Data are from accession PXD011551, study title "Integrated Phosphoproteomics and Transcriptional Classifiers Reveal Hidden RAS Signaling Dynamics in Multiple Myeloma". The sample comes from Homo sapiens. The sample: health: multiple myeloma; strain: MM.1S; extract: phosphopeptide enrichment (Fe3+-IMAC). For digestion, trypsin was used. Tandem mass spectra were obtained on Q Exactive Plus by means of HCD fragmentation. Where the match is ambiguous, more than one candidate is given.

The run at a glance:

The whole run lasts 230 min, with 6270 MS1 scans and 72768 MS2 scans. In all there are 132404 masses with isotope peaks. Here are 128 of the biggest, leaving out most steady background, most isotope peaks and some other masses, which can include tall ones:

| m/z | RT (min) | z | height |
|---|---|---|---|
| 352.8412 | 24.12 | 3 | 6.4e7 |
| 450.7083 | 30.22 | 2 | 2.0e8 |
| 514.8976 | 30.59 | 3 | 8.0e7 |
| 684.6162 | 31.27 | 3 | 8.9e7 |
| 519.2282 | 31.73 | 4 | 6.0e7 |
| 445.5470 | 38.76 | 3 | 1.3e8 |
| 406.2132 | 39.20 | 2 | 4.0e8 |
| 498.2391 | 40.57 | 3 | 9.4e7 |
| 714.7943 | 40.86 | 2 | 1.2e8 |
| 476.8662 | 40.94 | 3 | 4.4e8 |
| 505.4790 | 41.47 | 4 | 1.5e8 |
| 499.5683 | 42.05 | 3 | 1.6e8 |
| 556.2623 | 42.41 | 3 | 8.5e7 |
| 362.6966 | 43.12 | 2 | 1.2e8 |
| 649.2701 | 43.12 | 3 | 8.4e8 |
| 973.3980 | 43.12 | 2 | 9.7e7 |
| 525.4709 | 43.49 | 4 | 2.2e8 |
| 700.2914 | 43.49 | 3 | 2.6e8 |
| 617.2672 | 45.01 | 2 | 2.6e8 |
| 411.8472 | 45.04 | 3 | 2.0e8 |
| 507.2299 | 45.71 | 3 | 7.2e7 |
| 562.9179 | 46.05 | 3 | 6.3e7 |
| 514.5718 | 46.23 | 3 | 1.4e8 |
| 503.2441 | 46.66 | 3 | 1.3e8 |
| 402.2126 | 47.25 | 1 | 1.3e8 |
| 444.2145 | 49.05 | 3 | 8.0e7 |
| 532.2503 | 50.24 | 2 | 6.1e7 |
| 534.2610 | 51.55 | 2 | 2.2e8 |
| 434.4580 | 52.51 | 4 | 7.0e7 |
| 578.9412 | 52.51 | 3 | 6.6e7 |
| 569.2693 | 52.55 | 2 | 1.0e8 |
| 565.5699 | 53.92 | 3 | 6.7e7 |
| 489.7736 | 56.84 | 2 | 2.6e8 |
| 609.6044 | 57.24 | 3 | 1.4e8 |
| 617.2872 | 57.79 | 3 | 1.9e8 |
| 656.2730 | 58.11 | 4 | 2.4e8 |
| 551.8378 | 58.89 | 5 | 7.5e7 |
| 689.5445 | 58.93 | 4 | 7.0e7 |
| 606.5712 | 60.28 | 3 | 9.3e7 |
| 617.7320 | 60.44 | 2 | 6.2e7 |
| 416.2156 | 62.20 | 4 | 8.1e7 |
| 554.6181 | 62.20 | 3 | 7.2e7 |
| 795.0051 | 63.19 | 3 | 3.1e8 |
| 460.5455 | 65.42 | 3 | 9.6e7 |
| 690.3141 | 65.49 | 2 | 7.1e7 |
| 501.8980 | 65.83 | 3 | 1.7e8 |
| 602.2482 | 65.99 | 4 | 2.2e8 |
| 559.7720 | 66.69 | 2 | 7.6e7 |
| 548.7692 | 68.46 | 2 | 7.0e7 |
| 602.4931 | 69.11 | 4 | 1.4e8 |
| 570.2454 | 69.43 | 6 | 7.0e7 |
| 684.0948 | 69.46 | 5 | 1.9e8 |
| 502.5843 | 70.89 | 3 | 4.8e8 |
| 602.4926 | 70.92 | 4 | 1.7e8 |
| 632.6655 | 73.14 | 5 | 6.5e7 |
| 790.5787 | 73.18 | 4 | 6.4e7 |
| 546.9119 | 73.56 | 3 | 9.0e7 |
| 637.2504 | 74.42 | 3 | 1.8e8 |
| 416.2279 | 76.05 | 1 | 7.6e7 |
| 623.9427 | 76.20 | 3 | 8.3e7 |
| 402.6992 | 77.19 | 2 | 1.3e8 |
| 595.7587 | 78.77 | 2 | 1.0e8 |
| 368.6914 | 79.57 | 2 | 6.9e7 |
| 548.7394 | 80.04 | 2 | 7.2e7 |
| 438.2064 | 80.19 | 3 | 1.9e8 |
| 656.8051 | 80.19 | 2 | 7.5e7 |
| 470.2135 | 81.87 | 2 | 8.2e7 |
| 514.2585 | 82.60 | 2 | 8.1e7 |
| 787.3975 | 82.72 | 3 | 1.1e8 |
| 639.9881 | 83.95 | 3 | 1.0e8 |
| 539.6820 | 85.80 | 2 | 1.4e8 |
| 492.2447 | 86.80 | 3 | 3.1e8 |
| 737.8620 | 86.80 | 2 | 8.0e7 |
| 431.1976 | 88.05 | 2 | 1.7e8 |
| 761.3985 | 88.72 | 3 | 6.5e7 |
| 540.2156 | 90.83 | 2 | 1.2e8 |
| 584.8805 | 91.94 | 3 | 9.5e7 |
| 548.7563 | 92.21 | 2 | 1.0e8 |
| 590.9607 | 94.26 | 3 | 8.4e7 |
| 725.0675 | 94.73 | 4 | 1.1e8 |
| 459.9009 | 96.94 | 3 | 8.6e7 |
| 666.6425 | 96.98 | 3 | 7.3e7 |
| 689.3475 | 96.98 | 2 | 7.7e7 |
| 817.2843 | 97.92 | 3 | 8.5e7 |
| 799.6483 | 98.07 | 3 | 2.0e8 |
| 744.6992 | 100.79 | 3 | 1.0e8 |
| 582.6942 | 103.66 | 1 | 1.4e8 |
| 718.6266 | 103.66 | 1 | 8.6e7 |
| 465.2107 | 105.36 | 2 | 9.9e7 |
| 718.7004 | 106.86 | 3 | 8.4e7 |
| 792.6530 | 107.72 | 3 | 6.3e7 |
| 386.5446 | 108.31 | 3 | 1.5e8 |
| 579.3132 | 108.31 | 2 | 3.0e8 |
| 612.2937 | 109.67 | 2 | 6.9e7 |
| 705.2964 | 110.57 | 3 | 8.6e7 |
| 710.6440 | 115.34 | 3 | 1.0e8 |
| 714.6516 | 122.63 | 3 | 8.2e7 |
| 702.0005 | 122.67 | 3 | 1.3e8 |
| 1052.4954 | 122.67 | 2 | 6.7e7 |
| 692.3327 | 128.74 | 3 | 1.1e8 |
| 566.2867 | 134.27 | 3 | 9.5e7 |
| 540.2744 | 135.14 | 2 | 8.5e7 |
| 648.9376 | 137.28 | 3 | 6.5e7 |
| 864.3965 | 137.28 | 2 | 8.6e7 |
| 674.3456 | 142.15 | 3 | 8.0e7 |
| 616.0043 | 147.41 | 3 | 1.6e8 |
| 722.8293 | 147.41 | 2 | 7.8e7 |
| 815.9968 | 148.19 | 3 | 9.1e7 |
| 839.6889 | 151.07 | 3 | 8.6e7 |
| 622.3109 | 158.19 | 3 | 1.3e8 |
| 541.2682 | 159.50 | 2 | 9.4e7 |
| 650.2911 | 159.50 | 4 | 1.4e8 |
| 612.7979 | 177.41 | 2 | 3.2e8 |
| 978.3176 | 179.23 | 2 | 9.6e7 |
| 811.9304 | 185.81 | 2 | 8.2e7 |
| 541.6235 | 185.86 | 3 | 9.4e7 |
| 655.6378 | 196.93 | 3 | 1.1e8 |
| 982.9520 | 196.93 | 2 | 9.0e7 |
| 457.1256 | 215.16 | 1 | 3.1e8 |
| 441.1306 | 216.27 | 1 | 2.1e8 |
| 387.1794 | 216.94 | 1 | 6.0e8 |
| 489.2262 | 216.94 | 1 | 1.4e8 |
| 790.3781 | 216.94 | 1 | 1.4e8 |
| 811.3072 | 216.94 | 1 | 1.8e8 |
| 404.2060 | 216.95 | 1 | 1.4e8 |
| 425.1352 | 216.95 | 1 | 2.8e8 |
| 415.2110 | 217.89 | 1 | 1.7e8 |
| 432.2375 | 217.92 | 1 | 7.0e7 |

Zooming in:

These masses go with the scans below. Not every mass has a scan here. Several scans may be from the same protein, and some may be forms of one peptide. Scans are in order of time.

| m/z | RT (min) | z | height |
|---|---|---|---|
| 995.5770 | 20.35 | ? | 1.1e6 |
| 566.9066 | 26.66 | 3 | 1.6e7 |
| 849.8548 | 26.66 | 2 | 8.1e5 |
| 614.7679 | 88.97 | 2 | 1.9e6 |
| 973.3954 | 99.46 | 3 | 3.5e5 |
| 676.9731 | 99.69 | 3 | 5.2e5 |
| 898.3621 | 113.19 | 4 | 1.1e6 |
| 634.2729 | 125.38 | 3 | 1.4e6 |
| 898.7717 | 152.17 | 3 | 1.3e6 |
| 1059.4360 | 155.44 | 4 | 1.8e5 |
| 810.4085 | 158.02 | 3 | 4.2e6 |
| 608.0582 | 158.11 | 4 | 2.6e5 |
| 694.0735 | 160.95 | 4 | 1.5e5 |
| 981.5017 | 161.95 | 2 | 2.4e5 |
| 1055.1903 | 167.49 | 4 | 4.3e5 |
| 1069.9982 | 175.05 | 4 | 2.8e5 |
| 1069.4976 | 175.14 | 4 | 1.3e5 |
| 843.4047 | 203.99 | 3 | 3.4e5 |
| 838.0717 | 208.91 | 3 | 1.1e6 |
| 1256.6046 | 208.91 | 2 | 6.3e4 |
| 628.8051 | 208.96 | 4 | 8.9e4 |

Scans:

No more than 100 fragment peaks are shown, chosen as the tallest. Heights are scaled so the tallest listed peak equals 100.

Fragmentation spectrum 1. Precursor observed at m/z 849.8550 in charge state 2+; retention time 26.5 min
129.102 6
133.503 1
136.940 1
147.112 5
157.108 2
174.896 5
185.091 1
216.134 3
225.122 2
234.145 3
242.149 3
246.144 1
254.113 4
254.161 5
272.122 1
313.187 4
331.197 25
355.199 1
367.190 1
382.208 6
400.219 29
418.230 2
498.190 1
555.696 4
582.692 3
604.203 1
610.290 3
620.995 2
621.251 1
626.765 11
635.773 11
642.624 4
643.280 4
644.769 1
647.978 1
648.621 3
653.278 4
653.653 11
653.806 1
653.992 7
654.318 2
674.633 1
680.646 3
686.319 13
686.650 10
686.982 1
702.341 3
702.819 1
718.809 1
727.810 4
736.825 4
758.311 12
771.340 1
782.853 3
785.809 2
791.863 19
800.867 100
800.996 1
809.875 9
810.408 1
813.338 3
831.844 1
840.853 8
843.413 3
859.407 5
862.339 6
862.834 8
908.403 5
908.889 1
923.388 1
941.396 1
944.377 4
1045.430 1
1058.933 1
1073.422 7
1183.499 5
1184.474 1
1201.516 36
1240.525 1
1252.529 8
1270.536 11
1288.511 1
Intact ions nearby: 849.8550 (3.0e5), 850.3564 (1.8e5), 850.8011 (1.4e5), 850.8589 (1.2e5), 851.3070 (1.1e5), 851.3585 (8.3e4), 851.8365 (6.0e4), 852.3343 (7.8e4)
Fragment matches: 147.112 y1, 234.145 y2, 331.197 y3, 498.190 y4, 941.396 y8, 254.161 b2, 643.280 b5, 758.311 b6, 944.377 b8, 1073.422 b9, 1201.516 b10, 129.102 y1-H2O, 216.134 y2-H2O, 313.187 y3-H2O, 400.219 y4-H3PO4, 843.413 y8-H3PO4, 923.388 y8-H2O, 367.190 b3-H2O, 1183.499 b10-H2O, 1184.474 b10-NH3, 1270.536 b11-H3PO4, 635.773 b11-H3PO4^2, 727.810 b13-H3PO4^2, 1045.430 a9, 800.867 parent-H3PO4^2, 840.853 parent-H2O^2, 185.091 internal-PS
Best hit: RPMEEDGEEKS(+79.97)PSK
Confidence: 99%
From: Interleukin enhancer-binding factor 3 (ILF3, Q12906)

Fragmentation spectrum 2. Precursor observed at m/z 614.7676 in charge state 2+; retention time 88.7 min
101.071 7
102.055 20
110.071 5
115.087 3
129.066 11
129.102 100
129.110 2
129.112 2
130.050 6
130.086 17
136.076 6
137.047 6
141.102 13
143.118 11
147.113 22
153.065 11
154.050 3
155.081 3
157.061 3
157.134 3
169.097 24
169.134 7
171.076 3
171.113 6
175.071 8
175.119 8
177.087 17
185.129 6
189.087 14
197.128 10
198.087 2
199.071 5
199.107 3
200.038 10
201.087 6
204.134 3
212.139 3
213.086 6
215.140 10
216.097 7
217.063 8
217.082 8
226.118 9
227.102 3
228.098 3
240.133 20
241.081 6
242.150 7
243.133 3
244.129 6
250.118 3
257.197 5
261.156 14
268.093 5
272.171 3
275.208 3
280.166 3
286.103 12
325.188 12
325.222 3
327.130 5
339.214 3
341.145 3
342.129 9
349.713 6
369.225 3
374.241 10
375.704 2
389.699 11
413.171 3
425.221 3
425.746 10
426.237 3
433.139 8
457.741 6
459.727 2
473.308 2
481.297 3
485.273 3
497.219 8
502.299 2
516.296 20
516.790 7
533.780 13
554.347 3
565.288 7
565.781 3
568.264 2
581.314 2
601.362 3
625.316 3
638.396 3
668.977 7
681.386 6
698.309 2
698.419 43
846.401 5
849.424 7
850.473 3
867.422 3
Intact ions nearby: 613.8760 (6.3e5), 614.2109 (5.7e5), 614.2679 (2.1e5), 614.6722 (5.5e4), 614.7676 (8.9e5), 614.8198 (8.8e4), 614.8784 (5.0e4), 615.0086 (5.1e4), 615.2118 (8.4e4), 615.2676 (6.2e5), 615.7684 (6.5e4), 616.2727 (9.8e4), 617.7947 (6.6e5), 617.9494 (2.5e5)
Fragment matches: 147.113 y1, 261.156 y2, 374.241 y3, 502.299 y4, 601.362 y5, 698.419 y6, 349.713 y6^2, 217.082 b2, 129.102 y1-H2O, 130.086 y1-NH3, 244.129 y2-NH3, 485.273 y4-NH3, 457.741 y8-H3PO4^2, 199.071 b2-H2O, 286.103 b3-H3PO4, 433.139 b4-H3PO4, 189.087 a2, 565.781 parent-H3PO4^2, 325.188 internal-PVQ, 101.071 imm(Q), 102.055 imm(E)
Best hit: SES(+79.97)M(+15.99)PVQLNK
Confidence: 98%
From: TBC1 domain family member 5 (TBC1D5, Q92609)

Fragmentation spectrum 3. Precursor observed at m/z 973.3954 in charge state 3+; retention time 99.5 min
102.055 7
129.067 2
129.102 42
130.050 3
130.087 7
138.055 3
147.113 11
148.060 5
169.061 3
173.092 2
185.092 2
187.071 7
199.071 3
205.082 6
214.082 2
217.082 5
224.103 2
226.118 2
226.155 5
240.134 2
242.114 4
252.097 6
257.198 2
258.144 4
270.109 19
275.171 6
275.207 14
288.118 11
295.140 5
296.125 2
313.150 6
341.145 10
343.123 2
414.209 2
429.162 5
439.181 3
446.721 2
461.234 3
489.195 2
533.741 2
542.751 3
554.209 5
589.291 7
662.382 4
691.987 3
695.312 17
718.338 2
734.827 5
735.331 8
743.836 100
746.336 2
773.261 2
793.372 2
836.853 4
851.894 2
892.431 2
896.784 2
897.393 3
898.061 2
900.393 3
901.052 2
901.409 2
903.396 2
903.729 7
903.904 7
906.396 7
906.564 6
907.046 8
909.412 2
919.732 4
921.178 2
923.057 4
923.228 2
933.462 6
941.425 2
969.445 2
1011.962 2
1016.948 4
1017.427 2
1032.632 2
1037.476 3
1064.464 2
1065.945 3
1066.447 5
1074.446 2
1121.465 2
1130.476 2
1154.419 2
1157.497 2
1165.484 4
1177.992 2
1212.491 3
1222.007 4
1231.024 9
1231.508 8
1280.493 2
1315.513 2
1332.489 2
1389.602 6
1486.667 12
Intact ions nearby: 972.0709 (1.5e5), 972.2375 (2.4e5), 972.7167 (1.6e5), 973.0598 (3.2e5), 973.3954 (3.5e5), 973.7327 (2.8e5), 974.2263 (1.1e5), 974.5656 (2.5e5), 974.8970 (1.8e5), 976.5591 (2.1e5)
Fragment matches: 147.113 y1, 275.171 y2, 461.234 y4, 589.291 y6, 718.338 y7, 933.462 y9, 1389.602 y13, 695.312 y13^2, 1486.667 y14, 743.836 y14^2, 793.372 y15^2, 489.195 b5, 129.102 y1-H2O, 130.087 y1-NH3, 258.144 y2-NH3, 734.827 y14-H2O^2, 735.331 y14-NH3^2, 1165.484 y22-H3PO4^2, 214.082 b3-H2O, 343.123 b4-H2O, 1332.489 b13-H3PO4, 439.181 internal-PPED, 554.209 internal-PPEDD, 102.055 imm(E)
Best hit: GSSEQAES(+79.97)DNMDVPPEDDSKEGAGEQK at M+2
Confidence: 80%
Runners-up: GSS(+79.97)EQAESDNMDVPPEDDSKEGAGEQK at M+2 [5%]
From: Interleukin enhancer-binding factor 3 (ILF3, Q12906)

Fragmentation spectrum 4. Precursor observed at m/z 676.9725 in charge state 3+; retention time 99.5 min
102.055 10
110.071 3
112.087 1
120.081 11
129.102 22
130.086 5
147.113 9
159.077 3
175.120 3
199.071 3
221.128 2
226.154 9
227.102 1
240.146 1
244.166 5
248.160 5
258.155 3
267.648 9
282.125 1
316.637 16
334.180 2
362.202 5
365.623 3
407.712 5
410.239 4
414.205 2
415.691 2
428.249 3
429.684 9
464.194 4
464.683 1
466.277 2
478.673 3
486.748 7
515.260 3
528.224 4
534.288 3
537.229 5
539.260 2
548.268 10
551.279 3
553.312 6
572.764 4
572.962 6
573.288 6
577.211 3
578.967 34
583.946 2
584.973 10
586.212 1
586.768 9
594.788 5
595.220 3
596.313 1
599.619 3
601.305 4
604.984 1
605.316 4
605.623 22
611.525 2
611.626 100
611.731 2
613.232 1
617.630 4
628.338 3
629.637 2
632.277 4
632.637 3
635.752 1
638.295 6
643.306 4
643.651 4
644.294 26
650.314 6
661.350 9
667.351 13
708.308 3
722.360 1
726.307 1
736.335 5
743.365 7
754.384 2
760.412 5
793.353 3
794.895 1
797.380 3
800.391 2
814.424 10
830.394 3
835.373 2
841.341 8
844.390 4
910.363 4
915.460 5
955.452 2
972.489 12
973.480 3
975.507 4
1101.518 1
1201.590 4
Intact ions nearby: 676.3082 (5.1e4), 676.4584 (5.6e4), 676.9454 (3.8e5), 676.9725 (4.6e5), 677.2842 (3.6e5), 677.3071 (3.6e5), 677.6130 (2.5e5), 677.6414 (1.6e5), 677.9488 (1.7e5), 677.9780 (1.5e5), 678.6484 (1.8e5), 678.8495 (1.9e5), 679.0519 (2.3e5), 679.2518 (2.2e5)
Fragment matches: 147.113 y1, 466.277 y3, 553.312 y4, 667.351 y5, 334.180 y5^2, 814.424 y6, 407.712 y6^2, 915.460 y7, 972.489 y8, 486.748 y8^2, 1101.518 y9, 551.279 y9^2, 594.788 y10^2, 258.155 b2, 613.232 b5, 726.307 b6, 841.341 b7, 464.683 b8^2, 129.102 y1-H2O, 130.086 y1-NH3, 650.314 y5-NH3, 797.380 y6-NH3, 955.452 y8-NH3, 643.306 y11-H2O^2, 240.146 b2-H2O, 414.205 b4-H3PO4, 515.260 b5-H3PO4, 595.220 b5-H2O, 628.338 b6-H3PO4, 708.308 b6-H2O, 743.365 b7-H3PO4, 830.394 b8-H3PO4, 910.363 b8-H2O, 102.055 imm(E), 112.087 imm(R-NH3), 120.081 imm(F)
Best hit: RTS(+79.97)STLDSEGTFNSYRK
Confidence: 60%
Runners-up: RTSS(+79.97)TLDSEGTFNSYRK [30%]; RT(+79.97)SSTLDSEGTFNSYRK [5%]
From: TBC1 domain family member 5 (TBC1D5, Q92609)

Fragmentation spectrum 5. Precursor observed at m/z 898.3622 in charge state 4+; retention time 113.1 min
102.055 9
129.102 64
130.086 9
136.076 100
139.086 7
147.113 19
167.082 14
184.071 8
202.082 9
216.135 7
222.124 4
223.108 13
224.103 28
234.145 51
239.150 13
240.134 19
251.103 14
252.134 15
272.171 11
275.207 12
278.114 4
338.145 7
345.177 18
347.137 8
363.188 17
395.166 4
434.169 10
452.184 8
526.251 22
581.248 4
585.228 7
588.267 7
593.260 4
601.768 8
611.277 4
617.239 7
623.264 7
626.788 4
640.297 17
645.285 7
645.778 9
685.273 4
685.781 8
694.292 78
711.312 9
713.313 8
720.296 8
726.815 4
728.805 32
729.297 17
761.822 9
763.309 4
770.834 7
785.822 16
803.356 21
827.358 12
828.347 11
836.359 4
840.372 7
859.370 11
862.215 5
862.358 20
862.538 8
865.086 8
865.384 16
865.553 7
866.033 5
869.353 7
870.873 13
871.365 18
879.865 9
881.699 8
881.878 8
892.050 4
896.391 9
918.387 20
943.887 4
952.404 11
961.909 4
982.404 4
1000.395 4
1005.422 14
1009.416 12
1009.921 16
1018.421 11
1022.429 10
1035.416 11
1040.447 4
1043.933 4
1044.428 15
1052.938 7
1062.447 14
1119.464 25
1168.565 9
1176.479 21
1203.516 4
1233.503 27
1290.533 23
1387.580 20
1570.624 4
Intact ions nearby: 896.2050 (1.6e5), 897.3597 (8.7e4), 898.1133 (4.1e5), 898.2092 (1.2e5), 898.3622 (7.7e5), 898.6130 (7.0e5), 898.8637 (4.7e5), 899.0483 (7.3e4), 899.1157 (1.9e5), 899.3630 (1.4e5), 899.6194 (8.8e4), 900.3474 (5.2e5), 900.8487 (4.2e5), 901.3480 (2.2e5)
Fragment matches: 147.113 y1, 234.145 y2, 363.188 y3, 526.251 y4, 640.297 y5, 803.356 y6, 918.387 y7, 1005.422 y8, 1062.447 y9, 1119.464 y10, 1176.479 y11, 1233.503 y12, 1290.533 y13, 645.778 y13^2, 1387.580 y14, 694.292 y14^2, 1000.395 y28^3, 862.358 b25^3, 129.102 y1-H2O, 130.086 y1-NH3, 216.135 y2-H2O, 345.177 y3-H2O, 623.264 y5-NH3, 1044.428 y9-H2O, 685.781 y14-NH3^2, 728.805 y15-H2O^2, 729.297 y15-NH3^2, 1570.624 y16-H2O, 785.822 y16-H2O^2, 239.150 b2-H2O, 240.134 b2-NH3, 711.312 b6-NH3, 896.391 b8-NH3, 1040.447 b10-NH3, 1203.516 b11-NH3, 601.768 b11-H2O^2, 645.285 b12-H3PO4^2, 685.273 b12-H2O^2, 726.815 b13-H3PO4^2, 827.358 b15-H3PO4^2, 870.873 b16-H3PO4^2, 952.404 b17-H3PO4^2, 1009.416 b18-H3PO4^2, 1052.938 b19-H3PO4^2, 184.071 internal-SN-H2O, 202.082 internal-SN, 223.108 internal-SY-CO, 251.103 internal-SY, 278.114 internal-YN, 102.055 imm(E), 136.076 imm(Y), 1009.921 b18-H3PO4^2 13C
Best hit: QKGYNHGQGSYS(+79.97)YSNSYNSPGGGGGSDYNYESK at M+1
Confidence: 50%
Runners-up: QKGYNHGQGS(+79.97)YSYSNSYNSPGGGGGSDYNYESK at M+1 [45%]
From: Interleukin enhancer-binding factor 3 (ILF3, Q12906)

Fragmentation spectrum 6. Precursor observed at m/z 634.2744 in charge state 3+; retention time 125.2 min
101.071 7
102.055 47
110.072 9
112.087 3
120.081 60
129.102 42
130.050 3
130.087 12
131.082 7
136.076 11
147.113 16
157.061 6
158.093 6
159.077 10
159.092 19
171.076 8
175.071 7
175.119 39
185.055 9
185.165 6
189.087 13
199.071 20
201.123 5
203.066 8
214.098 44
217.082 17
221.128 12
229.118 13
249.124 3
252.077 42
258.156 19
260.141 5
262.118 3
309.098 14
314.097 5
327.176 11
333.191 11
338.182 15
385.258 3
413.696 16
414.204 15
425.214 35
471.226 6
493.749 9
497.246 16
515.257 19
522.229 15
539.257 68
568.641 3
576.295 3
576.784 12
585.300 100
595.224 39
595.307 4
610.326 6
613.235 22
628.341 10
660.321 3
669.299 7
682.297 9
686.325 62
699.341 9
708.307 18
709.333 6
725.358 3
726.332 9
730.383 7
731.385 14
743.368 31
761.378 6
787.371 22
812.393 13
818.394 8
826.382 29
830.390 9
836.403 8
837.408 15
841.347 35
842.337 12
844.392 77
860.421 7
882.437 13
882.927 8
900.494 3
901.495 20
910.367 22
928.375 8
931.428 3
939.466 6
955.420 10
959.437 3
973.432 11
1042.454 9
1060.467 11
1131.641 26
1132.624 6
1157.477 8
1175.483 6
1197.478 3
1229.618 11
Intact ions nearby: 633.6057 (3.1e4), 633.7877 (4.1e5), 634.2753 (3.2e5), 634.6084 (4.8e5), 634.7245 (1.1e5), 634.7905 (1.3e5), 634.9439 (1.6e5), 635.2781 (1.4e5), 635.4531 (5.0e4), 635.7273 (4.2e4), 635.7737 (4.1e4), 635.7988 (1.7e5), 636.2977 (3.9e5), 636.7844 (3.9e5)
Fragment matches: 175.119 y1, 338.182 y2, 425.214 y3, 539.257 y4, 686.325 y5, 787.371 y6, 844.392 y7, 973.432 y8, 1060.467 y9, 1175.483 y10, 258.156 b2, 613.235 b5, 841.347 b7, 928.375 b8, 158.093 y1-NH3, 522.229 y4-NH3, 669.299 y5-NH3, 826.382 y7-H2O, 413.696 y7-H2O^2, 955.420 y8-H2O, 1042.454 y9-H2O, 1157.477 y10-H2O, 327.176 b3-H3PO4, 414.204 b4-H3PO4, 515.257 b5-H3PO4, 595.224 b5-H2O, 628.341 b6-H3PO4, 708.307 b6-H2O, 743.368 b7-H3PO4, 830.390 b8-H3PO4, 910.367 b8-H2O, 959.437 b9-H3PO4, 1197.478 b11-H2O, 131.082 internal-GT-CO, 159.077 internal-GT, 171.076 internal-ST-H2O, 175.071 internal-DS-CO, 185.055 internal-DS-H2O, 189.087 internal-ST, 199.071 internal-SE-H2O, 201.123 internal-LD-CO, 203.066 internal-DS, 217.082 internal-SE, 221.128 internal-TF-CO, 229.118 internal-LD, 249.124 internal-TF, 262.118 internal-FN, 102.055 imm(E), 112.087 imm(R-NH3), 120.081 imm(F), 136.076 imm(Y)
Best hit: RTS(+79.97)STLDSEGTFNSYR
Confidence: 80%
Runners-up: RTSS(+79.97)TLDSEGTFNSYR [15%]
From: TBC1 domain family member 5 (TBC1D5, Q92609)

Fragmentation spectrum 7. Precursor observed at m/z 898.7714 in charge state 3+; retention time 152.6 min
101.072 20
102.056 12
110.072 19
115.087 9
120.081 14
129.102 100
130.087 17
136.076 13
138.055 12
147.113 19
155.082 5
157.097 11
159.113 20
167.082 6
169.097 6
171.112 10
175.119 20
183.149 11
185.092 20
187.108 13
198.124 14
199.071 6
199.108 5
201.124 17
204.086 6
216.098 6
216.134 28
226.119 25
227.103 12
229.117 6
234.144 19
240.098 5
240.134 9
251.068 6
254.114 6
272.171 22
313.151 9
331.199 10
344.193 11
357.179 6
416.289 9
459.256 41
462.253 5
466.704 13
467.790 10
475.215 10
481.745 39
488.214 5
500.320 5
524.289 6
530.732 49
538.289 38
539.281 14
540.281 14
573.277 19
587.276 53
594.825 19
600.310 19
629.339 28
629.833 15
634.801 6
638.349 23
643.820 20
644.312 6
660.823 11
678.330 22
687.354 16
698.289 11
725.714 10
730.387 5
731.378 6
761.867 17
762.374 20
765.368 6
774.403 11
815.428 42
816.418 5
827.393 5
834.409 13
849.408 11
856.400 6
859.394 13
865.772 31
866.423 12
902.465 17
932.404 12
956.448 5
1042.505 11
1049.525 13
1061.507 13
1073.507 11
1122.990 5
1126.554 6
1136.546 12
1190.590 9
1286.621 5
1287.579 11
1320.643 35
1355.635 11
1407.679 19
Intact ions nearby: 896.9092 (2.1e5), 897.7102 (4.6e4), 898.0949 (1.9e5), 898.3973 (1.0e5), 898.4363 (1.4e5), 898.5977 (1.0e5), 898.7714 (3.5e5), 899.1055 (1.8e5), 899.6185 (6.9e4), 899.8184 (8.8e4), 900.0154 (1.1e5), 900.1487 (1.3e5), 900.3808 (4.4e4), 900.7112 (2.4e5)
Fragment matches: 147.113 y1, 459.256 y4, 815.428 y8, 902.465 y9, 1049.525 y10, 1136.546 y11, 1320.643 y13, 660.823 y13^2, 1407.679 y14, 187.108 b2, 698.289 b6, 932.404 b8, 466.704 b8^2, 530.732 b9^2, 587.276 b10^2, 1286.621 b11, 643.820 b11^2, 129.102 y1-H2O, 130.087 y1-NH3, 344.193 y3-H2O, 1073.507 y20-NH3^2, 169.097 b2-H2O, 357.179 b4-H2O, 600.310 b6-H3PO4, 481.745 b9-H3PO4^2, 538.289 b10-H3PO4^2, 594.825 b11-H3PO4^2, 1355.635 b12-H2O, 638.349 b12-H3PO4^2, 678.330 b12-H2O^2, 730.387 b14-H3PO4^2, 159.113 a2, 865.772 parent-H3PO4^3, 157.097 internal-SP-CO, 167.082 internal-SP-H2O, 171.112 internal-TP-CO, 185.092 internal-SP, 199.108 internal-TP, 201.124 internal-LS, 216.098 internal-SQ, 313.151 internal-PSQ, 101.072 imm(Q), 110.072 imm(H), 120.081 imm(F)
Best hit: SVSTRS(+79.97)PHQLLSPSSFSPSATPSQK at M+1
Confidence: 45%
Runners-up: SVS(+79.97)TRSPHQLLSPSSFSPSATPSQK at M+1 [30%]; SVST(+79.97)RSPHQLLSPSSFSPSATPSQK at M+1 [15%]; S(+79.97)VSTRSPHQLLSPSSFSPSATPSQK at M+1 [10%]
From: DNA polymerase alpha subunit B (POLA2, Q14181)

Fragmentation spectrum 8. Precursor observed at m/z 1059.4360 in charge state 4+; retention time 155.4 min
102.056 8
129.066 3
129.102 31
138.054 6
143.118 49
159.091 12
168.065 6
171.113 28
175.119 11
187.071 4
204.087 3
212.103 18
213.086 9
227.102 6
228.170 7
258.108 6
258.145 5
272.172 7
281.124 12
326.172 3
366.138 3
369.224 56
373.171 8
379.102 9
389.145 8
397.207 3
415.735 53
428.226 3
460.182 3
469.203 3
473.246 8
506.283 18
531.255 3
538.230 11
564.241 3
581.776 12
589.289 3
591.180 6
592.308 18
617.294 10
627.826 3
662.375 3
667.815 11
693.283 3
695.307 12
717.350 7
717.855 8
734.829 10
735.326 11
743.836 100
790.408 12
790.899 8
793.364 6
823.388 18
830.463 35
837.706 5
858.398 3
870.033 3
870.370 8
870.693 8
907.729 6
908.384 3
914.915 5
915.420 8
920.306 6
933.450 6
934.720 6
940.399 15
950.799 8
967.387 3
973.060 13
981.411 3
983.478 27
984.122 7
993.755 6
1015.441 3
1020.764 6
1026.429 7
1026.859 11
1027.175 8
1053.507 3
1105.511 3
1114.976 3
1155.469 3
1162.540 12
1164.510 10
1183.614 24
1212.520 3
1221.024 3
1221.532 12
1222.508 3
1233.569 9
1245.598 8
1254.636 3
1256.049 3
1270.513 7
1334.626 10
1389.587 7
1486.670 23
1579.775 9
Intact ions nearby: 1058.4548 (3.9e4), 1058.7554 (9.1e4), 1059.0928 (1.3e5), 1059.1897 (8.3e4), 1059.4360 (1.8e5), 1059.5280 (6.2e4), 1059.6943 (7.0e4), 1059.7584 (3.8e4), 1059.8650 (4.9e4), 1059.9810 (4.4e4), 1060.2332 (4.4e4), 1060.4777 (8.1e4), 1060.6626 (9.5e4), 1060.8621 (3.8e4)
Fragment matches: 589.289 y6, 933.450 y9, 1389.587 y13, 695.307 y13^2, 1486.670 y14, 743.836 y14^2, 793.364 y15^2, 981.411 y18^2, 1020.764 y28^3, 171.113 b2, 258.145 b3, 373.171 b4, 129.102 y1-H2O, 734.829 y14-H2O^2, 735.326 y14-NH3^2, 1026.429 b18-H2O^2, 143.118 a2, 258.108 internal-EGA, 389.145 internal-SDW, 102.056 imm(E), 159.091 imm(W)
Best hit: AVSDWIDEQEKGSS(+79.97)EQAESDNM(+15.99)DVPPEDDSKEGAGEQK at M+2
Confidence: 25%
Runners-up: AVSDWIDEQEKGS(+79.97)SEQAESDNM(+15.99)DVPPEDDSKEGAGEQK at M+2 [20%]; AVSDWIDEQEKGSSEQAES(+79.97)DNM(+15.99)DVPPEDDSKEGAGEQK at M+2 [20%]; AVSDWIDEQEKGS(+79.97)SEQAESDN(+0.98)M(+15.99)DVPPEDDSKEGAGEQK at M+1 [10%]
From: Interleukin enhancer-binding factor 3 (ILF3, Q12906), if the peptide is right

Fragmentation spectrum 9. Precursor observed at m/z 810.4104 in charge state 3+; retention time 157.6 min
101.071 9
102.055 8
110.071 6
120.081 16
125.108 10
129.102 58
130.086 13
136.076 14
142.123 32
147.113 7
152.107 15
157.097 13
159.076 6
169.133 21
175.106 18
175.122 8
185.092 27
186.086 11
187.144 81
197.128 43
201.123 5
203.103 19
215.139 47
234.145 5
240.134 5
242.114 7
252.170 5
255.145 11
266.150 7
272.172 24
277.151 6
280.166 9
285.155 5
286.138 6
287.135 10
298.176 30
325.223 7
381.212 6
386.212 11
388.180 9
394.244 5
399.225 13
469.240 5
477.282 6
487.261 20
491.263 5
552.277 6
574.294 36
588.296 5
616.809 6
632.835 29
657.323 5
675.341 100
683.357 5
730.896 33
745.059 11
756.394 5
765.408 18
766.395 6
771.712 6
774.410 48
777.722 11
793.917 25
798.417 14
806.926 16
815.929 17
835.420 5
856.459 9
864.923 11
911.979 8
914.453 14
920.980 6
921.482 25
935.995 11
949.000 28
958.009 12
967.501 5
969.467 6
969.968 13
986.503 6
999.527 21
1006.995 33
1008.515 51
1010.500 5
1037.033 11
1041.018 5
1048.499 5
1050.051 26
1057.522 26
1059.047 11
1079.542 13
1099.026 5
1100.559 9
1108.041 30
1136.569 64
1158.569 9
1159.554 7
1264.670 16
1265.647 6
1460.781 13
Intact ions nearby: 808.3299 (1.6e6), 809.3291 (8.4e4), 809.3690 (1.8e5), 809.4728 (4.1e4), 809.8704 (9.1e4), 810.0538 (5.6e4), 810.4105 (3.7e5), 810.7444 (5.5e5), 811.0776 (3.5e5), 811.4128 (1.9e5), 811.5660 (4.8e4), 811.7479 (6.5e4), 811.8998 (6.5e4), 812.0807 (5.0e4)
Fragment matches: 175.122 y1, 272.172 y2, 386.212 y3, 487.261 y4, 574.294 y5, 675.341 y6, 774.410 y7, 921.482 y8, 1008.515 y9, 1079.542 y10, 1136.569 y11, 1264.670 y12, 632.835 y12^2, 1460.781 y14, 730.896 y14^2, 864.923 y16^2, 914.453 y17^2, 1006.995 y19^2, 1057.522 y20^2, 1108.041 y21^2, 1158.569 y22^2, 215.139 b2, 255.145 y2-NH3, 657.323 y6-H2O, 756.394 y7-H2O, 765.408 y15-H3PO4^2, 815.929 y16-H3PO4^2, 969.467 y18-H2O^2, 969.968 y18-NH3^2, 958.009 y19-H3PO4^2, 1048.499 y20-H2O^2, 1059.047 y21-H3PO4^2, 1099.026 y21-H2O^2, 197.128 b2-H2O, 298.176 b3-H2O, 399.225 b4-H2O, 187.144 a2, 159.076 internal-TG, 175.106 internal-TT-CO, 185.092 internal-TT-H2O, 186.086 internal-GQ, 201.123 internal-VT, 203.103 internal-TT, 285.155 internal-GQV, 287.135 internal-TGQ, 325.223 internal-PVK, 388.180 internal-TTGQ, 101.071 imm(Q), 120.081 imm(F)
Best hit: LTTTGQVTS(+79.97)PVKGASFVTSTNPR
Confidence: 98%
From: DNA ligase 3 (LIG3, P49916)

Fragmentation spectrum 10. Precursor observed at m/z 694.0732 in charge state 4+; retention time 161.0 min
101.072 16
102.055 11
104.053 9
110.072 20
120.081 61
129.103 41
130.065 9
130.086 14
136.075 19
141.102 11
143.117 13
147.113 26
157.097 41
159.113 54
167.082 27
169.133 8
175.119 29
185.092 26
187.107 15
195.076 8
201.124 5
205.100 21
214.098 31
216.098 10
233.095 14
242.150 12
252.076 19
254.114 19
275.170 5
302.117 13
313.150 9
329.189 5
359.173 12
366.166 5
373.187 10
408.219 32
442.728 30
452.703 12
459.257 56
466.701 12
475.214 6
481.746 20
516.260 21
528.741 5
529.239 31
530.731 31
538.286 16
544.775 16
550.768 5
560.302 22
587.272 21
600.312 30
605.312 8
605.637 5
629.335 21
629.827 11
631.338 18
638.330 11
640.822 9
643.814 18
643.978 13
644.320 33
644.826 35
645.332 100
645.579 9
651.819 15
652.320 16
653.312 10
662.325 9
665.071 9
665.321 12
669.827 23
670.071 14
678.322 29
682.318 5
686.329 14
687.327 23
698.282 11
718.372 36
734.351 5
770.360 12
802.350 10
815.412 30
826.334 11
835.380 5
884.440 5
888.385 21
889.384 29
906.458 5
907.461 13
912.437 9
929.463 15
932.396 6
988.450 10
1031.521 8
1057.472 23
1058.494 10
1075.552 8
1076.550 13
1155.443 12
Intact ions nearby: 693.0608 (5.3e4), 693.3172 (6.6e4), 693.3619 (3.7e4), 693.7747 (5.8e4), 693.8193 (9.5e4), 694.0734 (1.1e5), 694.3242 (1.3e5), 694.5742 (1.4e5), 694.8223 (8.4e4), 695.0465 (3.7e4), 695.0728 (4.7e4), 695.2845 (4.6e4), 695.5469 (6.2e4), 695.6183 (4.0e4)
Fragment matches: 147.113 y1, 275.170 y2, 459.257 y4, 560.302 y5, 631.338 y6, 718.372 y7, 815.412 y8, 408.219 y8^2, 187.107 b2, 698.282 b6, 932.396 b8, 466.701 b8^2, 530.731 b9^2, 587.272 b10^2, 643.814 b11^2, 687.327 b12^2, 129.103 y1-H2O, 130.086 y1-NH3, 884.440 y9-H3PO4, 442.728 y9-H3PO4^2, 1031.521 y10-H3PO4, 516.260 y10-H3PO4^2, 651.819 y13-H3PO4^2, 912.437 y17-H2O^2, 600.312 b6-H3PO4, 481.746 b9-H3PO4^2, 1075.552 b10-H3PO4, 538.286 b10-H3PO4^2, 678.322 b12-H2O^2, 770.360 b14-H2O^2, 1058.494 b20-H3PO4^2, 159.113 a2, 157.097 internal-SP-CO, 167.082 internal-SP-H2O, 185.092 internal-SP, 201.124 internal-LS, 216.098 internal-SQ, 242.150 internal-QL, 313.150 internal-PSQ, 101.072 imm(Q), 110.072 imm(H), 120.081 imm(F), 652.320 y13-H3PO4^2 13C
Best hit: SVSTRS(+79.97)PHQLLSPSSFS(+79.97)PSATPSQK
Confidence: 50%
Runners-up: SVS(+79.97)TRSPHQLLSPSSFS(+79.97)PSATPSQK [30%]; SVST(+79.97)RSPHQLLSPSSFS(+79.97)PSATPSQK [10%]
From: DNA polymerase alpha subunit B (POLA2, Q14181)

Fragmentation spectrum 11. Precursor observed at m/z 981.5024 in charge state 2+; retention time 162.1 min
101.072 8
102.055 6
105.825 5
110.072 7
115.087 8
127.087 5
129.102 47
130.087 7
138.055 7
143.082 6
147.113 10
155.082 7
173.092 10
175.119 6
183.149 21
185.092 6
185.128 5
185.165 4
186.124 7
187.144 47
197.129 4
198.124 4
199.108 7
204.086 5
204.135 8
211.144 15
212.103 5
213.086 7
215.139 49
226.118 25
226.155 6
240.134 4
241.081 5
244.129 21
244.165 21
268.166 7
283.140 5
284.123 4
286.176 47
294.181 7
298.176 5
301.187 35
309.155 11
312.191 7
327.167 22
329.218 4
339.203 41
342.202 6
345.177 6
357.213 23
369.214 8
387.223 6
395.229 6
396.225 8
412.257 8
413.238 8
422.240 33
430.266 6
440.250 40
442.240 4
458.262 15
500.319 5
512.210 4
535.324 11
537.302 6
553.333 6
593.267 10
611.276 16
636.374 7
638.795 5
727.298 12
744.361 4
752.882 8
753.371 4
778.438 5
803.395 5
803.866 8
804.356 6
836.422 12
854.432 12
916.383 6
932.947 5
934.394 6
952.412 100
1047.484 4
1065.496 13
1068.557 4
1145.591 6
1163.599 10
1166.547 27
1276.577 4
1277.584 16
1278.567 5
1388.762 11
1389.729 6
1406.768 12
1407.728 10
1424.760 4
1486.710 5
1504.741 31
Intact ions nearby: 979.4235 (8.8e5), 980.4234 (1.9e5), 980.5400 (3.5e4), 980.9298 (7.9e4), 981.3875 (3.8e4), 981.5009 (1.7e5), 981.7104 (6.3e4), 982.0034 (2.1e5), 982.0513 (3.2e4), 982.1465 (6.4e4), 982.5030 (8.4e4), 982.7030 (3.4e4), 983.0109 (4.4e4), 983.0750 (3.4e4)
Fragment matches: 147.113 y1, 244.165 y2, 512.210 y4, 727.298 y6, 952.412 y8, 1065.496 y9, 1166.547 y10, 1504.741 y13, 752.882 y13^2, 803.395 y14^2, 215.139 b2, 286.176 b3, 357.213 b4, 458.262 b5, 129.102 y1-H2O, 130.087 y1-NH3, 226.155 y2-H2O, 854.432 y8-H3PO4, 934.394 y8-H2O, 1047.484 y9-H2O, 1068.557 y10-H3PO4, 1277.584 y11-NH3, 638.795 y11-H2O^2, 1406.768 y13-H3PO4, 744.361 y13-NH3^2, 197.129 b2-H2O, 268.166 b3-H2O, 339.203 b4-H2O, 440.250 b5-H2O, 537.302 b6-H2O, 778.438 b8-H2O, 187.144 a2, 329.218 a4, 430.266 a5, 115.087 internal-AA-CO, 143.082 internal-AA, 155.082 internal-AT-H2O, 173.092 internal-AT, 183.149 internal-PI-CO, 185.128 internal-IA, 198.124 internal-PQ-CO, 199.108 internal-TP, 211.144 internal-PI, 226.118 internal-PQ, 244.129 internal-AAT, 294.181 internal-TPI-H2O, 312.191 internal-TPI, 553.333 internal-PIQTL, 101.072 imm(Q)
Best hit: TIAATPIQTLPQSQST(+79.97)PK
Confidence: 60%
Runners-up: TIAATPIQTLPQSQS(+79.97)TPK [35%]
From: POU domain, class 2, transcription factor 1 (POU2F1, P14859)

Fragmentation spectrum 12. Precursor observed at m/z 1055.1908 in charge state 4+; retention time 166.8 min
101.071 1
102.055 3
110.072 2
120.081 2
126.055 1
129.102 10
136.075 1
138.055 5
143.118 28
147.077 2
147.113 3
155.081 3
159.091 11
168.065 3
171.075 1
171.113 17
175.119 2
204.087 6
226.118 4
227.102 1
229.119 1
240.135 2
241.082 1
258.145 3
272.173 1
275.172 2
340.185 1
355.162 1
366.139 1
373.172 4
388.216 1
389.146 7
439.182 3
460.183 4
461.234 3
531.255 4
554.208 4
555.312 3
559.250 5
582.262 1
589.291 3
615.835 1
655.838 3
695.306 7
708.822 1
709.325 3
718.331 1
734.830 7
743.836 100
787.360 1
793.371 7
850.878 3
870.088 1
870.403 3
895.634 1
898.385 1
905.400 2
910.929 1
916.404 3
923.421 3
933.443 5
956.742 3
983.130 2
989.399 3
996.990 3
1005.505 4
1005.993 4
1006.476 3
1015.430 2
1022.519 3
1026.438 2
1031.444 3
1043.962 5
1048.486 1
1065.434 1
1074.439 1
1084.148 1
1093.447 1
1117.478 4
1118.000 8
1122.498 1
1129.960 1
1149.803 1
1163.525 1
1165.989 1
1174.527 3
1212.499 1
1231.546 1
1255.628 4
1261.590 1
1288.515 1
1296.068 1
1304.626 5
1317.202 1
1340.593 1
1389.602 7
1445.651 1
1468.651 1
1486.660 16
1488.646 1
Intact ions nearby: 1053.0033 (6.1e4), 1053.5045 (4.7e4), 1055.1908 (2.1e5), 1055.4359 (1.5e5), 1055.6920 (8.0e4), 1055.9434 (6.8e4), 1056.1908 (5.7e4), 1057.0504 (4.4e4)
Fragment matches: 147.113 y1, 275.172 y2, 461.234 y4, 589.291 y6, 718.331 y7, 1048.486 y10, 1163.525 y11, 582.262 y11^2, 1389.602 y13, 695.306 y13^2, 1486.660 y14, 743.836 y14^2, 793.371 y15^2, 850.878 y16^2, 171.113 b2, 258.145 b3, 373.172 b4, 559.250 b5, 787.360 b7, 916.404 b8, 1445.651 b13, 129.102 y1-H2O, 1468.651 y14-H2O, 734.830 y14-H2O^2, 1129.960 y21-H3PO4^2, 240.135 b3-H2O, 355.162 b4-H2O, 898.385 b8-H2O, 1340.593 b12-H2O, 143.118 a2, 531.255 a5, 227.102 internal-PE, 229.119 internal-ID, 389.146 internal-SDW, 439.182 internal-PPED, 460.183 internal-NMDV, 554.208 internal-PPEDD, 101.071 imm(Q), 102.055 imm(E), 159.091 imm(W)
Best hit: AVSDWIDEQEKGSSEQAES(+79.97)DNMDVPPEDDSKEGAGEQK at M+1
Confidence: 65%
Runners-up: AVSDWIDEQEKGSS(+79.97)EQAESDNMDVPPEDDSKEGAGEQK at M+1 [25%]; AVSDWIDEQEKGS(+79.97)SEQAESDNMDVPPEDDSKEGAGEQK at M+1 [5%]
From: Interleukin enhancer-binding factor 3 (ILF3, Q12906)

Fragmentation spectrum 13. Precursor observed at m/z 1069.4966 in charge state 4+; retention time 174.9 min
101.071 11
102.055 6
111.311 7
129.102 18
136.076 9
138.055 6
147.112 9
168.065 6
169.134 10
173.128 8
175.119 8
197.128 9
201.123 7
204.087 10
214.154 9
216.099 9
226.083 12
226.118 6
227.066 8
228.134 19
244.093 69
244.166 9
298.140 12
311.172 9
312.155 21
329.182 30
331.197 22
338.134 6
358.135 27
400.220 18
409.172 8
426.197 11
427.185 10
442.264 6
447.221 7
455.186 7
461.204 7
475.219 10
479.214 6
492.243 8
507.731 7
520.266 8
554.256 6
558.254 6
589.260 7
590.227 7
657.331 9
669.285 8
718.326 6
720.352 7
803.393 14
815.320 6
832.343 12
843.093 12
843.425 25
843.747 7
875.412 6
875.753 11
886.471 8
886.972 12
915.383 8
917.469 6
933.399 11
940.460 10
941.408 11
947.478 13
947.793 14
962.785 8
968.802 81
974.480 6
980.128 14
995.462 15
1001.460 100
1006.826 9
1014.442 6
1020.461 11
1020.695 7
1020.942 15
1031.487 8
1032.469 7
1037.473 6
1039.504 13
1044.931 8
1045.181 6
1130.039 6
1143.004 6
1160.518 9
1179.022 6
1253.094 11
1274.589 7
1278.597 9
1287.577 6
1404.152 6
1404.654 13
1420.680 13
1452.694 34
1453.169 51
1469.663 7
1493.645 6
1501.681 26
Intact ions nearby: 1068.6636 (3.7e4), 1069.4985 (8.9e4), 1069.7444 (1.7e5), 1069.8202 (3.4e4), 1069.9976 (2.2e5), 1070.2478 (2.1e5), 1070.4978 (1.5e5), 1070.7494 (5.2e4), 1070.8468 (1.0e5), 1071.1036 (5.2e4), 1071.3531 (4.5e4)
Relative to scan 1, the neutral mass is about 2576.26 Da heavier. Shared peaks include that scan's y1, y3 and y8.
Fragment matches: 147.112 y1, 331.197 y3, 941.408 y8, 1143.004 y19^2, 1404.654 y24^2, 1453.169 y25^2, 1501.681 y26^2, 1001.460 y26^3, 244.093 b2, 358.135 b3, 455.186 b4, 554.256 b5, 669.285 b6, 832.343 b7, 933.399 b8, 1032.469 b9, 1160.518 b10, 129.102 y1-H2O, 400.220 y4-H3PO4, 329.182 y6-H3PO4^2, 843.425 y8-H3PO4, 1037.473 y18-H3PO4^2, 1404.152 y25-H3PO4^2, 1452.694 y26-H3PO4^2, 226.083 b2-H2O, 227.066 b2-NH3, 815.320 b7-NH3, 915.383 b8-H2O, 1014.442 b9-H2O, 216.099 a2, 169.134 internal-PV-CO, 173.128 internal-TV-CO, 197.128 internal-PV, 201.123 internal-TV, 228.134 internal-VQ, 311.172 internal-NPV, 312.155 internal-PVD, 426.197 internal-NPVD, 442.264 internal-TVQI, 475.219 internal-PVDY, 479.214 internal-VDYT, 492.243 internal-YTVQ, 101.071 imm(Q), 102.055 imm(E), 136.076 imm(Y)
Best hit: NENPVDYTVQIPPSTTYAITPM(+15.99)KRPMEEDGEEKS(+79.97)PSK
Confidence: 55%
Runners-up: NENPVDYTVQIPPSTTYAITPMKRPM(+15.99)EEDGEEKS(+79.97)PSK [40%]
From: Interleukin enhancer-binding factor 3 (ILF3, Q12906)

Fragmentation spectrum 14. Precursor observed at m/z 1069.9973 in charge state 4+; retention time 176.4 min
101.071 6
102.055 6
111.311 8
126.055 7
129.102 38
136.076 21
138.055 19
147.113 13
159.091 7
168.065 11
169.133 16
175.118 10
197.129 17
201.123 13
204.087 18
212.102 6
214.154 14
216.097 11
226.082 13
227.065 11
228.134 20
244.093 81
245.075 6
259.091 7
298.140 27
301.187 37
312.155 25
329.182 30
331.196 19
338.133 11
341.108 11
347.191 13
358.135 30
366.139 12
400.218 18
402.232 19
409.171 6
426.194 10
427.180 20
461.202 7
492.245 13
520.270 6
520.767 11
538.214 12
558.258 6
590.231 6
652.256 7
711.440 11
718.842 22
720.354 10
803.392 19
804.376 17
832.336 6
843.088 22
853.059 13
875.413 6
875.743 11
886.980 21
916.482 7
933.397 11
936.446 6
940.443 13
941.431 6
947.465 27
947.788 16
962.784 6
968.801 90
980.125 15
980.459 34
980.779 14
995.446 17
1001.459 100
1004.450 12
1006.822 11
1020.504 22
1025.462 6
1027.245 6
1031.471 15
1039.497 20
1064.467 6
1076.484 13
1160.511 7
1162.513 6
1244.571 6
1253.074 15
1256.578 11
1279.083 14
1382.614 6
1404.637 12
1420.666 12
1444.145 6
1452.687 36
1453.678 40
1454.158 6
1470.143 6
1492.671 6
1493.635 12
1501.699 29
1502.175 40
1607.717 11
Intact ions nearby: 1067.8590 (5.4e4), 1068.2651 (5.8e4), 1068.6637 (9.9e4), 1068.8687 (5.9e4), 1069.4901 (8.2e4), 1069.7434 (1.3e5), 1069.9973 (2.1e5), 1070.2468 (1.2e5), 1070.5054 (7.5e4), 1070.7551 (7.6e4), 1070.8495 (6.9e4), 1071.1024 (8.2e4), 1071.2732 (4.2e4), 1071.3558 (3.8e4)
Fragment matches: 147.113 y1, 331.196 y3, 1404.637 y24^2, 1501.699 y26^2, 1001.459 y26^3, 244.093 b2, 358.135 b3, 832.336 b7, 933.397 b8, 1160.511 b10, 129.102 y1-H2O, 400.218 y4-H3PO4, 329.182 y6-H3PO4^2, 1444.145 y25-H2O^2, 1452.687 y26-H3PO4^2, 1492.671 y26-H2O^2, 226.082 b2-H2O, 227.065 b2-NH3, 341.108 b3-NH3, 652.256 b6-NH3, 1256.578 b11-NH3, 216.097 a2, 312.155 internal-PVD, 492.245 internal-YTVQ, 101.071 imm(Q), 102.055 imm(E), 136.076 imm(Y)
Best hit: NENPVDYTVQIPPSTTYAITPM(+15.99)KRPMEEDGEEKS(+79.97)PSK at M+2
Confidence: 75%
From: Interleukin enhancer-binding factor 3 (ILF3, Q12906), if the peptide is right

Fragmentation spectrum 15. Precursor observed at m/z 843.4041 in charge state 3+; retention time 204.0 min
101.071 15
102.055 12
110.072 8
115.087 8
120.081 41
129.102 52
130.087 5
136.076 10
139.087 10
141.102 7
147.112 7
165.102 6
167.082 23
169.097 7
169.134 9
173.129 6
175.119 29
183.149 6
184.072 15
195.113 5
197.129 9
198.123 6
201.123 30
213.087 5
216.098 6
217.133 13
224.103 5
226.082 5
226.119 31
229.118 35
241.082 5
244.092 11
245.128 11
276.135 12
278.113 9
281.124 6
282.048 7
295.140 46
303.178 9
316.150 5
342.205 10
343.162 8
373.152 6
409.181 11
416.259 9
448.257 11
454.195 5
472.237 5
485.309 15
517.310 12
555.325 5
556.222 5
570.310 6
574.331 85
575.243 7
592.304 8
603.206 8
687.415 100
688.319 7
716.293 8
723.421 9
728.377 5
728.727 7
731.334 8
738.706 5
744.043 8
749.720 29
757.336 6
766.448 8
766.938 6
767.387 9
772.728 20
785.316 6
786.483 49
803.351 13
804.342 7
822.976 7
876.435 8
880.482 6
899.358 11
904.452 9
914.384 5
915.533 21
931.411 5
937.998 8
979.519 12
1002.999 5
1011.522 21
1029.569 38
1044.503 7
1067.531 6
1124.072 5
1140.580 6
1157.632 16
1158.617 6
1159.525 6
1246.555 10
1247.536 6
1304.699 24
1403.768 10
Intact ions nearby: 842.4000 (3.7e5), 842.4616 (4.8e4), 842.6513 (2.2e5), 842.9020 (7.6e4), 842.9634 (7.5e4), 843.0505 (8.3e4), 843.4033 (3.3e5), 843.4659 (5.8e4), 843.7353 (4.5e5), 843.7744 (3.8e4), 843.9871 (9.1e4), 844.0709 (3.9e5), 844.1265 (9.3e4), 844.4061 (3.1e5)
Fragment matches: 175.119 y1, 303.178 y2, 416.259 y3, 517.310 y4, 574.331 y5, 687.415 y6, 786.483 y7, 915.533 y8, 1029.569 y9, 1157.632 y10, 1304.699 y11, 1403.768 y12, 822.976 y14^2, 880.482 y15^2, 937.998 y16^2, 1011.522 y17^2, 1124.072 y19^2, 749.720 y19^3, 282.048 b3, 570.310 y10-H2O^2, 979.519 y17-CH4SO^2, 1002.999 y17-NH3^2, 184.072 b3-H3PO4, 281.124 b4-H3PO4, 409.181 b5-H3PO4, 556.222 b6-H3PO4, 899.358 b9-H3PO4, 198.123 internal-PQ-CO, 201.123 internal-DI-CO, 216.098 internal-NE-CO, 226.082 internal-NE-H2O, 226.119 internal-PQ, 229.118 internal-DI, 244.092 internal-NE, 276.135 internal-FQ, 342.205 internal-EVL, 343.162 internal-NEV, 373.152 internal-PQM(+15.99), 472.237 internal-DDIK, 603.206 internal-PQM(+15.99)DD, 716.293 internal-PQM(+15.99)DDI, 101.071 imm(Q), 102.055 imm(E), 120.081 imm(F)
Best hit: GGS(+79.97)PQM(+15.99)DDIKVFQNEVLGTLQR
Confidence: 99%
From: Translation initiation factor eIF2B subunit epsilon (EIF2B5, Q13144)

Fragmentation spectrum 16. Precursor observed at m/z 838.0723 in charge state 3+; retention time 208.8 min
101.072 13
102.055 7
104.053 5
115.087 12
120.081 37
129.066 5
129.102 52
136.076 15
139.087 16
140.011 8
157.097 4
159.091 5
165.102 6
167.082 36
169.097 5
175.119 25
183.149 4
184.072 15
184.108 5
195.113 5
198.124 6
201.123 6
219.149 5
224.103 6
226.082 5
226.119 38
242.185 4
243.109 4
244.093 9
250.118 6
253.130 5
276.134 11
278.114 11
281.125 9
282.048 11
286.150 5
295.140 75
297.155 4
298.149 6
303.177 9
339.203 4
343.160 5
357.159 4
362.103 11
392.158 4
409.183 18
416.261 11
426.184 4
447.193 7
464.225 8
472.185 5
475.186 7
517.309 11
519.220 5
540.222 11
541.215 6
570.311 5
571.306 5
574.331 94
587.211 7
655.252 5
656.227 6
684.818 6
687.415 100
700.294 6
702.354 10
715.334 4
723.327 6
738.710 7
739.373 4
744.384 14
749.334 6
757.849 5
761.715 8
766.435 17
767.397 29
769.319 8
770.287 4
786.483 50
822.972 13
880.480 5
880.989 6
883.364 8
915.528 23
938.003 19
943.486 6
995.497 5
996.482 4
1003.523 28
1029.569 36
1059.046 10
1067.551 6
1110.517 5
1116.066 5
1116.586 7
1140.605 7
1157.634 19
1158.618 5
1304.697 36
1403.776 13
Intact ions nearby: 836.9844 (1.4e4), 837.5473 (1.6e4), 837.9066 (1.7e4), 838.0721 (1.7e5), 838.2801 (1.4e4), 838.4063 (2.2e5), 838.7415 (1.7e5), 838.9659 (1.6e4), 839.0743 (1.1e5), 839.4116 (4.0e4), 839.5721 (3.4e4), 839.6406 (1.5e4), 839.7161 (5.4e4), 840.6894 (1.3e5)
Relative to scan 15, this peptide measures about 16.00 Da lighter. Recurring here: that scan's y8, y9, y10, y11, y12, y14^2, y15^2 and y16^2. Shifted by that mass, divided by the ion's charge: that scan's y17^2 to 1003.523, y19^3 to 744.384.
Fragment matches: 175.119 y1, 303.177 y2, 416.261 y3, 517.309 y4, 574.331 y5, 687.415 y6, 786.483 y7, 915.528 y8, 1029.569 y9, 1157.634 y10, 1304.697 y11, 1403.776 y12, 766.435 y13^2, 822.972 y14^2, 880.480 y15^2, 938.003 y16^2, 1003.523 y17^2, 1067.551 y18^2, 744.384 y19^3, 282.048 b3, 286.150 y2-NH3, 1140.605 y10-NH3, 570.311 y10-H2O^2, 1059.046 y18-NH3^2, 184.072 b3-H3PO4, 281.125 b4-H3PO4, 409.183 b5-H3PO4, 540.222 b6-H3PO4, 655.252 b7-H3PO4, 883.364 b9-H3PO4, 1110.517 b11-H3PO4, 198.124 internal-PQ-CO, 226.082 internal-NE-H2O, 226.119 internal-PQ, 242.185 internal-IK, 243.109 internal-QN, 244.093 internal-NE, 276.134 internal-FQ, 343.160 internal-NEV, 357.159 internal-PQM, 362.103 internal-MDD, 472.185 internal-PQMD, 475.186 internal-MDDI, 519.220 internal-FQNE, 587.211 internal-PQMDD, 700.294 internal-PQMDDI, 101.072 imm(Q), 102.055 imm(E), 104.053 imm(M), 120.081 imm(F), 880.989 y15^2 13C
Best hit: GGS(+79.97)PQMDDIKVFQNEVLGTLQR
Confidence: 99%
From: Translation initiation factor eIF2B subunit epsilon (EIF2B5, Q13144)

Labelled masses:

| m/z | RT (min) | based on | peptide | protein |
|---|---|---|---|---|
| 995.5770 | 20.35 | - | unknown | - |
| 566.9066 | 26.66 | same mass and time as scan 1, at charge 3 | RPMEEDGEEKS(+79.97)PSK | ILF3 |
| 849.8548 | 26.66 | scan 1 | RPMEEDGEEKS(+79.97)PSK | ILF3 |
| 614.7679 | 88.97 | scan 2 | SES(+79.97)M(+15.99)PVQLNK | TBC1D5 |
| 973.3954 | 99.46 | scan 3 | GSSEQAES(+79.97)DNMDVPPEDDSKEGAGEQK at M+2 (site uncertain) | ILF3 |
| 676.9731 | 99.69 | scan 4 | RTS(+79.97)STLDSEGTFNSYRK (site uncertain) | TBC1D5 |
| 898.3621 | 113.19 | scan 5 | QKGYNHGQGSYS(+79.97)YSNSYNSPGGGGGSDYNYESK at M+1 (site uncertain) | ILF3 |
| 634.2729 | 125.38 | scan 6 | RTS(+79.97)STLDSEGTFNSYR (site uncertain) | TBC1D5 |
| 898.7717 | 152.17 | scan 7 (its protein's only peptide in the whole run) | SVSTRS(+79.97)PHQLLSPSSFSPSATPSQK at M+1 (site uncertain) | POLA2 (rests on one peptide) |
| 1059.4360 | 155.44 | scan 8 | AVSDWIDEQEKGSS(+79.97)EQAESDNM(+15.99)DVPPEDDSKEGAGEQK at M+2 (only a guess) | ILF3, if the peptide is right |
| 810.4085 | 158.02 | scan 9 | LTTTGQVTS(+79.97)PVKGASFVTSTNPR | LIG3 |
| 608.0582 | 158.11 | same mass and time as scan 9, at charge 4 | LTTTGQVTS(+79.97)PVKGASFVTSTNPR | LIG3 |
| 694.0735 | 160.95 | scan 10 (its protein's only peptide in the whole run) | SVSTRS(+79.97)PHQLLSPSSFS(+79.97)PSATPSQK (site uncertain) | POLA2 (rests on one peptide) |
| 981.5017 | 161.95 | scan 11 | TIAATPIQTLPQSQST(+79.97)PK (site uncertain) | POU2F1 |
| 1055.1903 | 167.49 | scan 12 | AVSDWIDEQEKGSSEQAES(+79.97)DNMDVPPEDDSKEGAGEQK at M+1 (site uncertain) | ILF3 |
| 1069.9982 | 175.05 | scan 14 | NENPVDYTVQIPPSTTYAITPM(+15.99)KRPMEEDGEEKS(+79.97)PSK at M+2 (uncertain) | ILF3, if the peptide is right |
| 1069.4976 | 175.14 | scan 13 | NENPVDYTVQIPPSTTYAITPM(+15.99)KRPMEEDGEEKS(+79.97)PSK (site uncertain) | ILF3 |
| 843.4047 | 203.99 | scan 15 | GGS(+79.97)PQM(+15.99)DDIKVFQNEVLGTLQR | EIF2B5 |
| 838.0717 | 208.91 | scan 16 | GGS(+79.97)PQMDDIKVFQNEVLGTLQR | EIF2B5 |
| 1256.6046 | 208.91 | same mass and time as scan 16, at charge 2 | GGS(+79.97)PQMDDIKVFQNEVLGTLQR | EIF2B5 |
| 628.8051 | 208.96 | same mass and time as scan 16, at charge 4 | GGS(+79.97)PQMDDIKVFQNEVLGTLQR | EIF2B5 |

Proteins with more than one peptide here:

- Scans 1, 3, 5, 12 and 13: 5 peptides of Interleukin enhancer-binding factor 3 (ILF3, Q12906). These scans cover residues 44-81, 349-385 and 774-806 of its 894 residues. Scans 8 and 14 may belong here too.
- Scans 2, 4 and 6: 3 peptides of TBC1 domain family member 5 (TBC1D5, Q92609). These scans cover residues 41-57 and 520-529 of its 795 residues.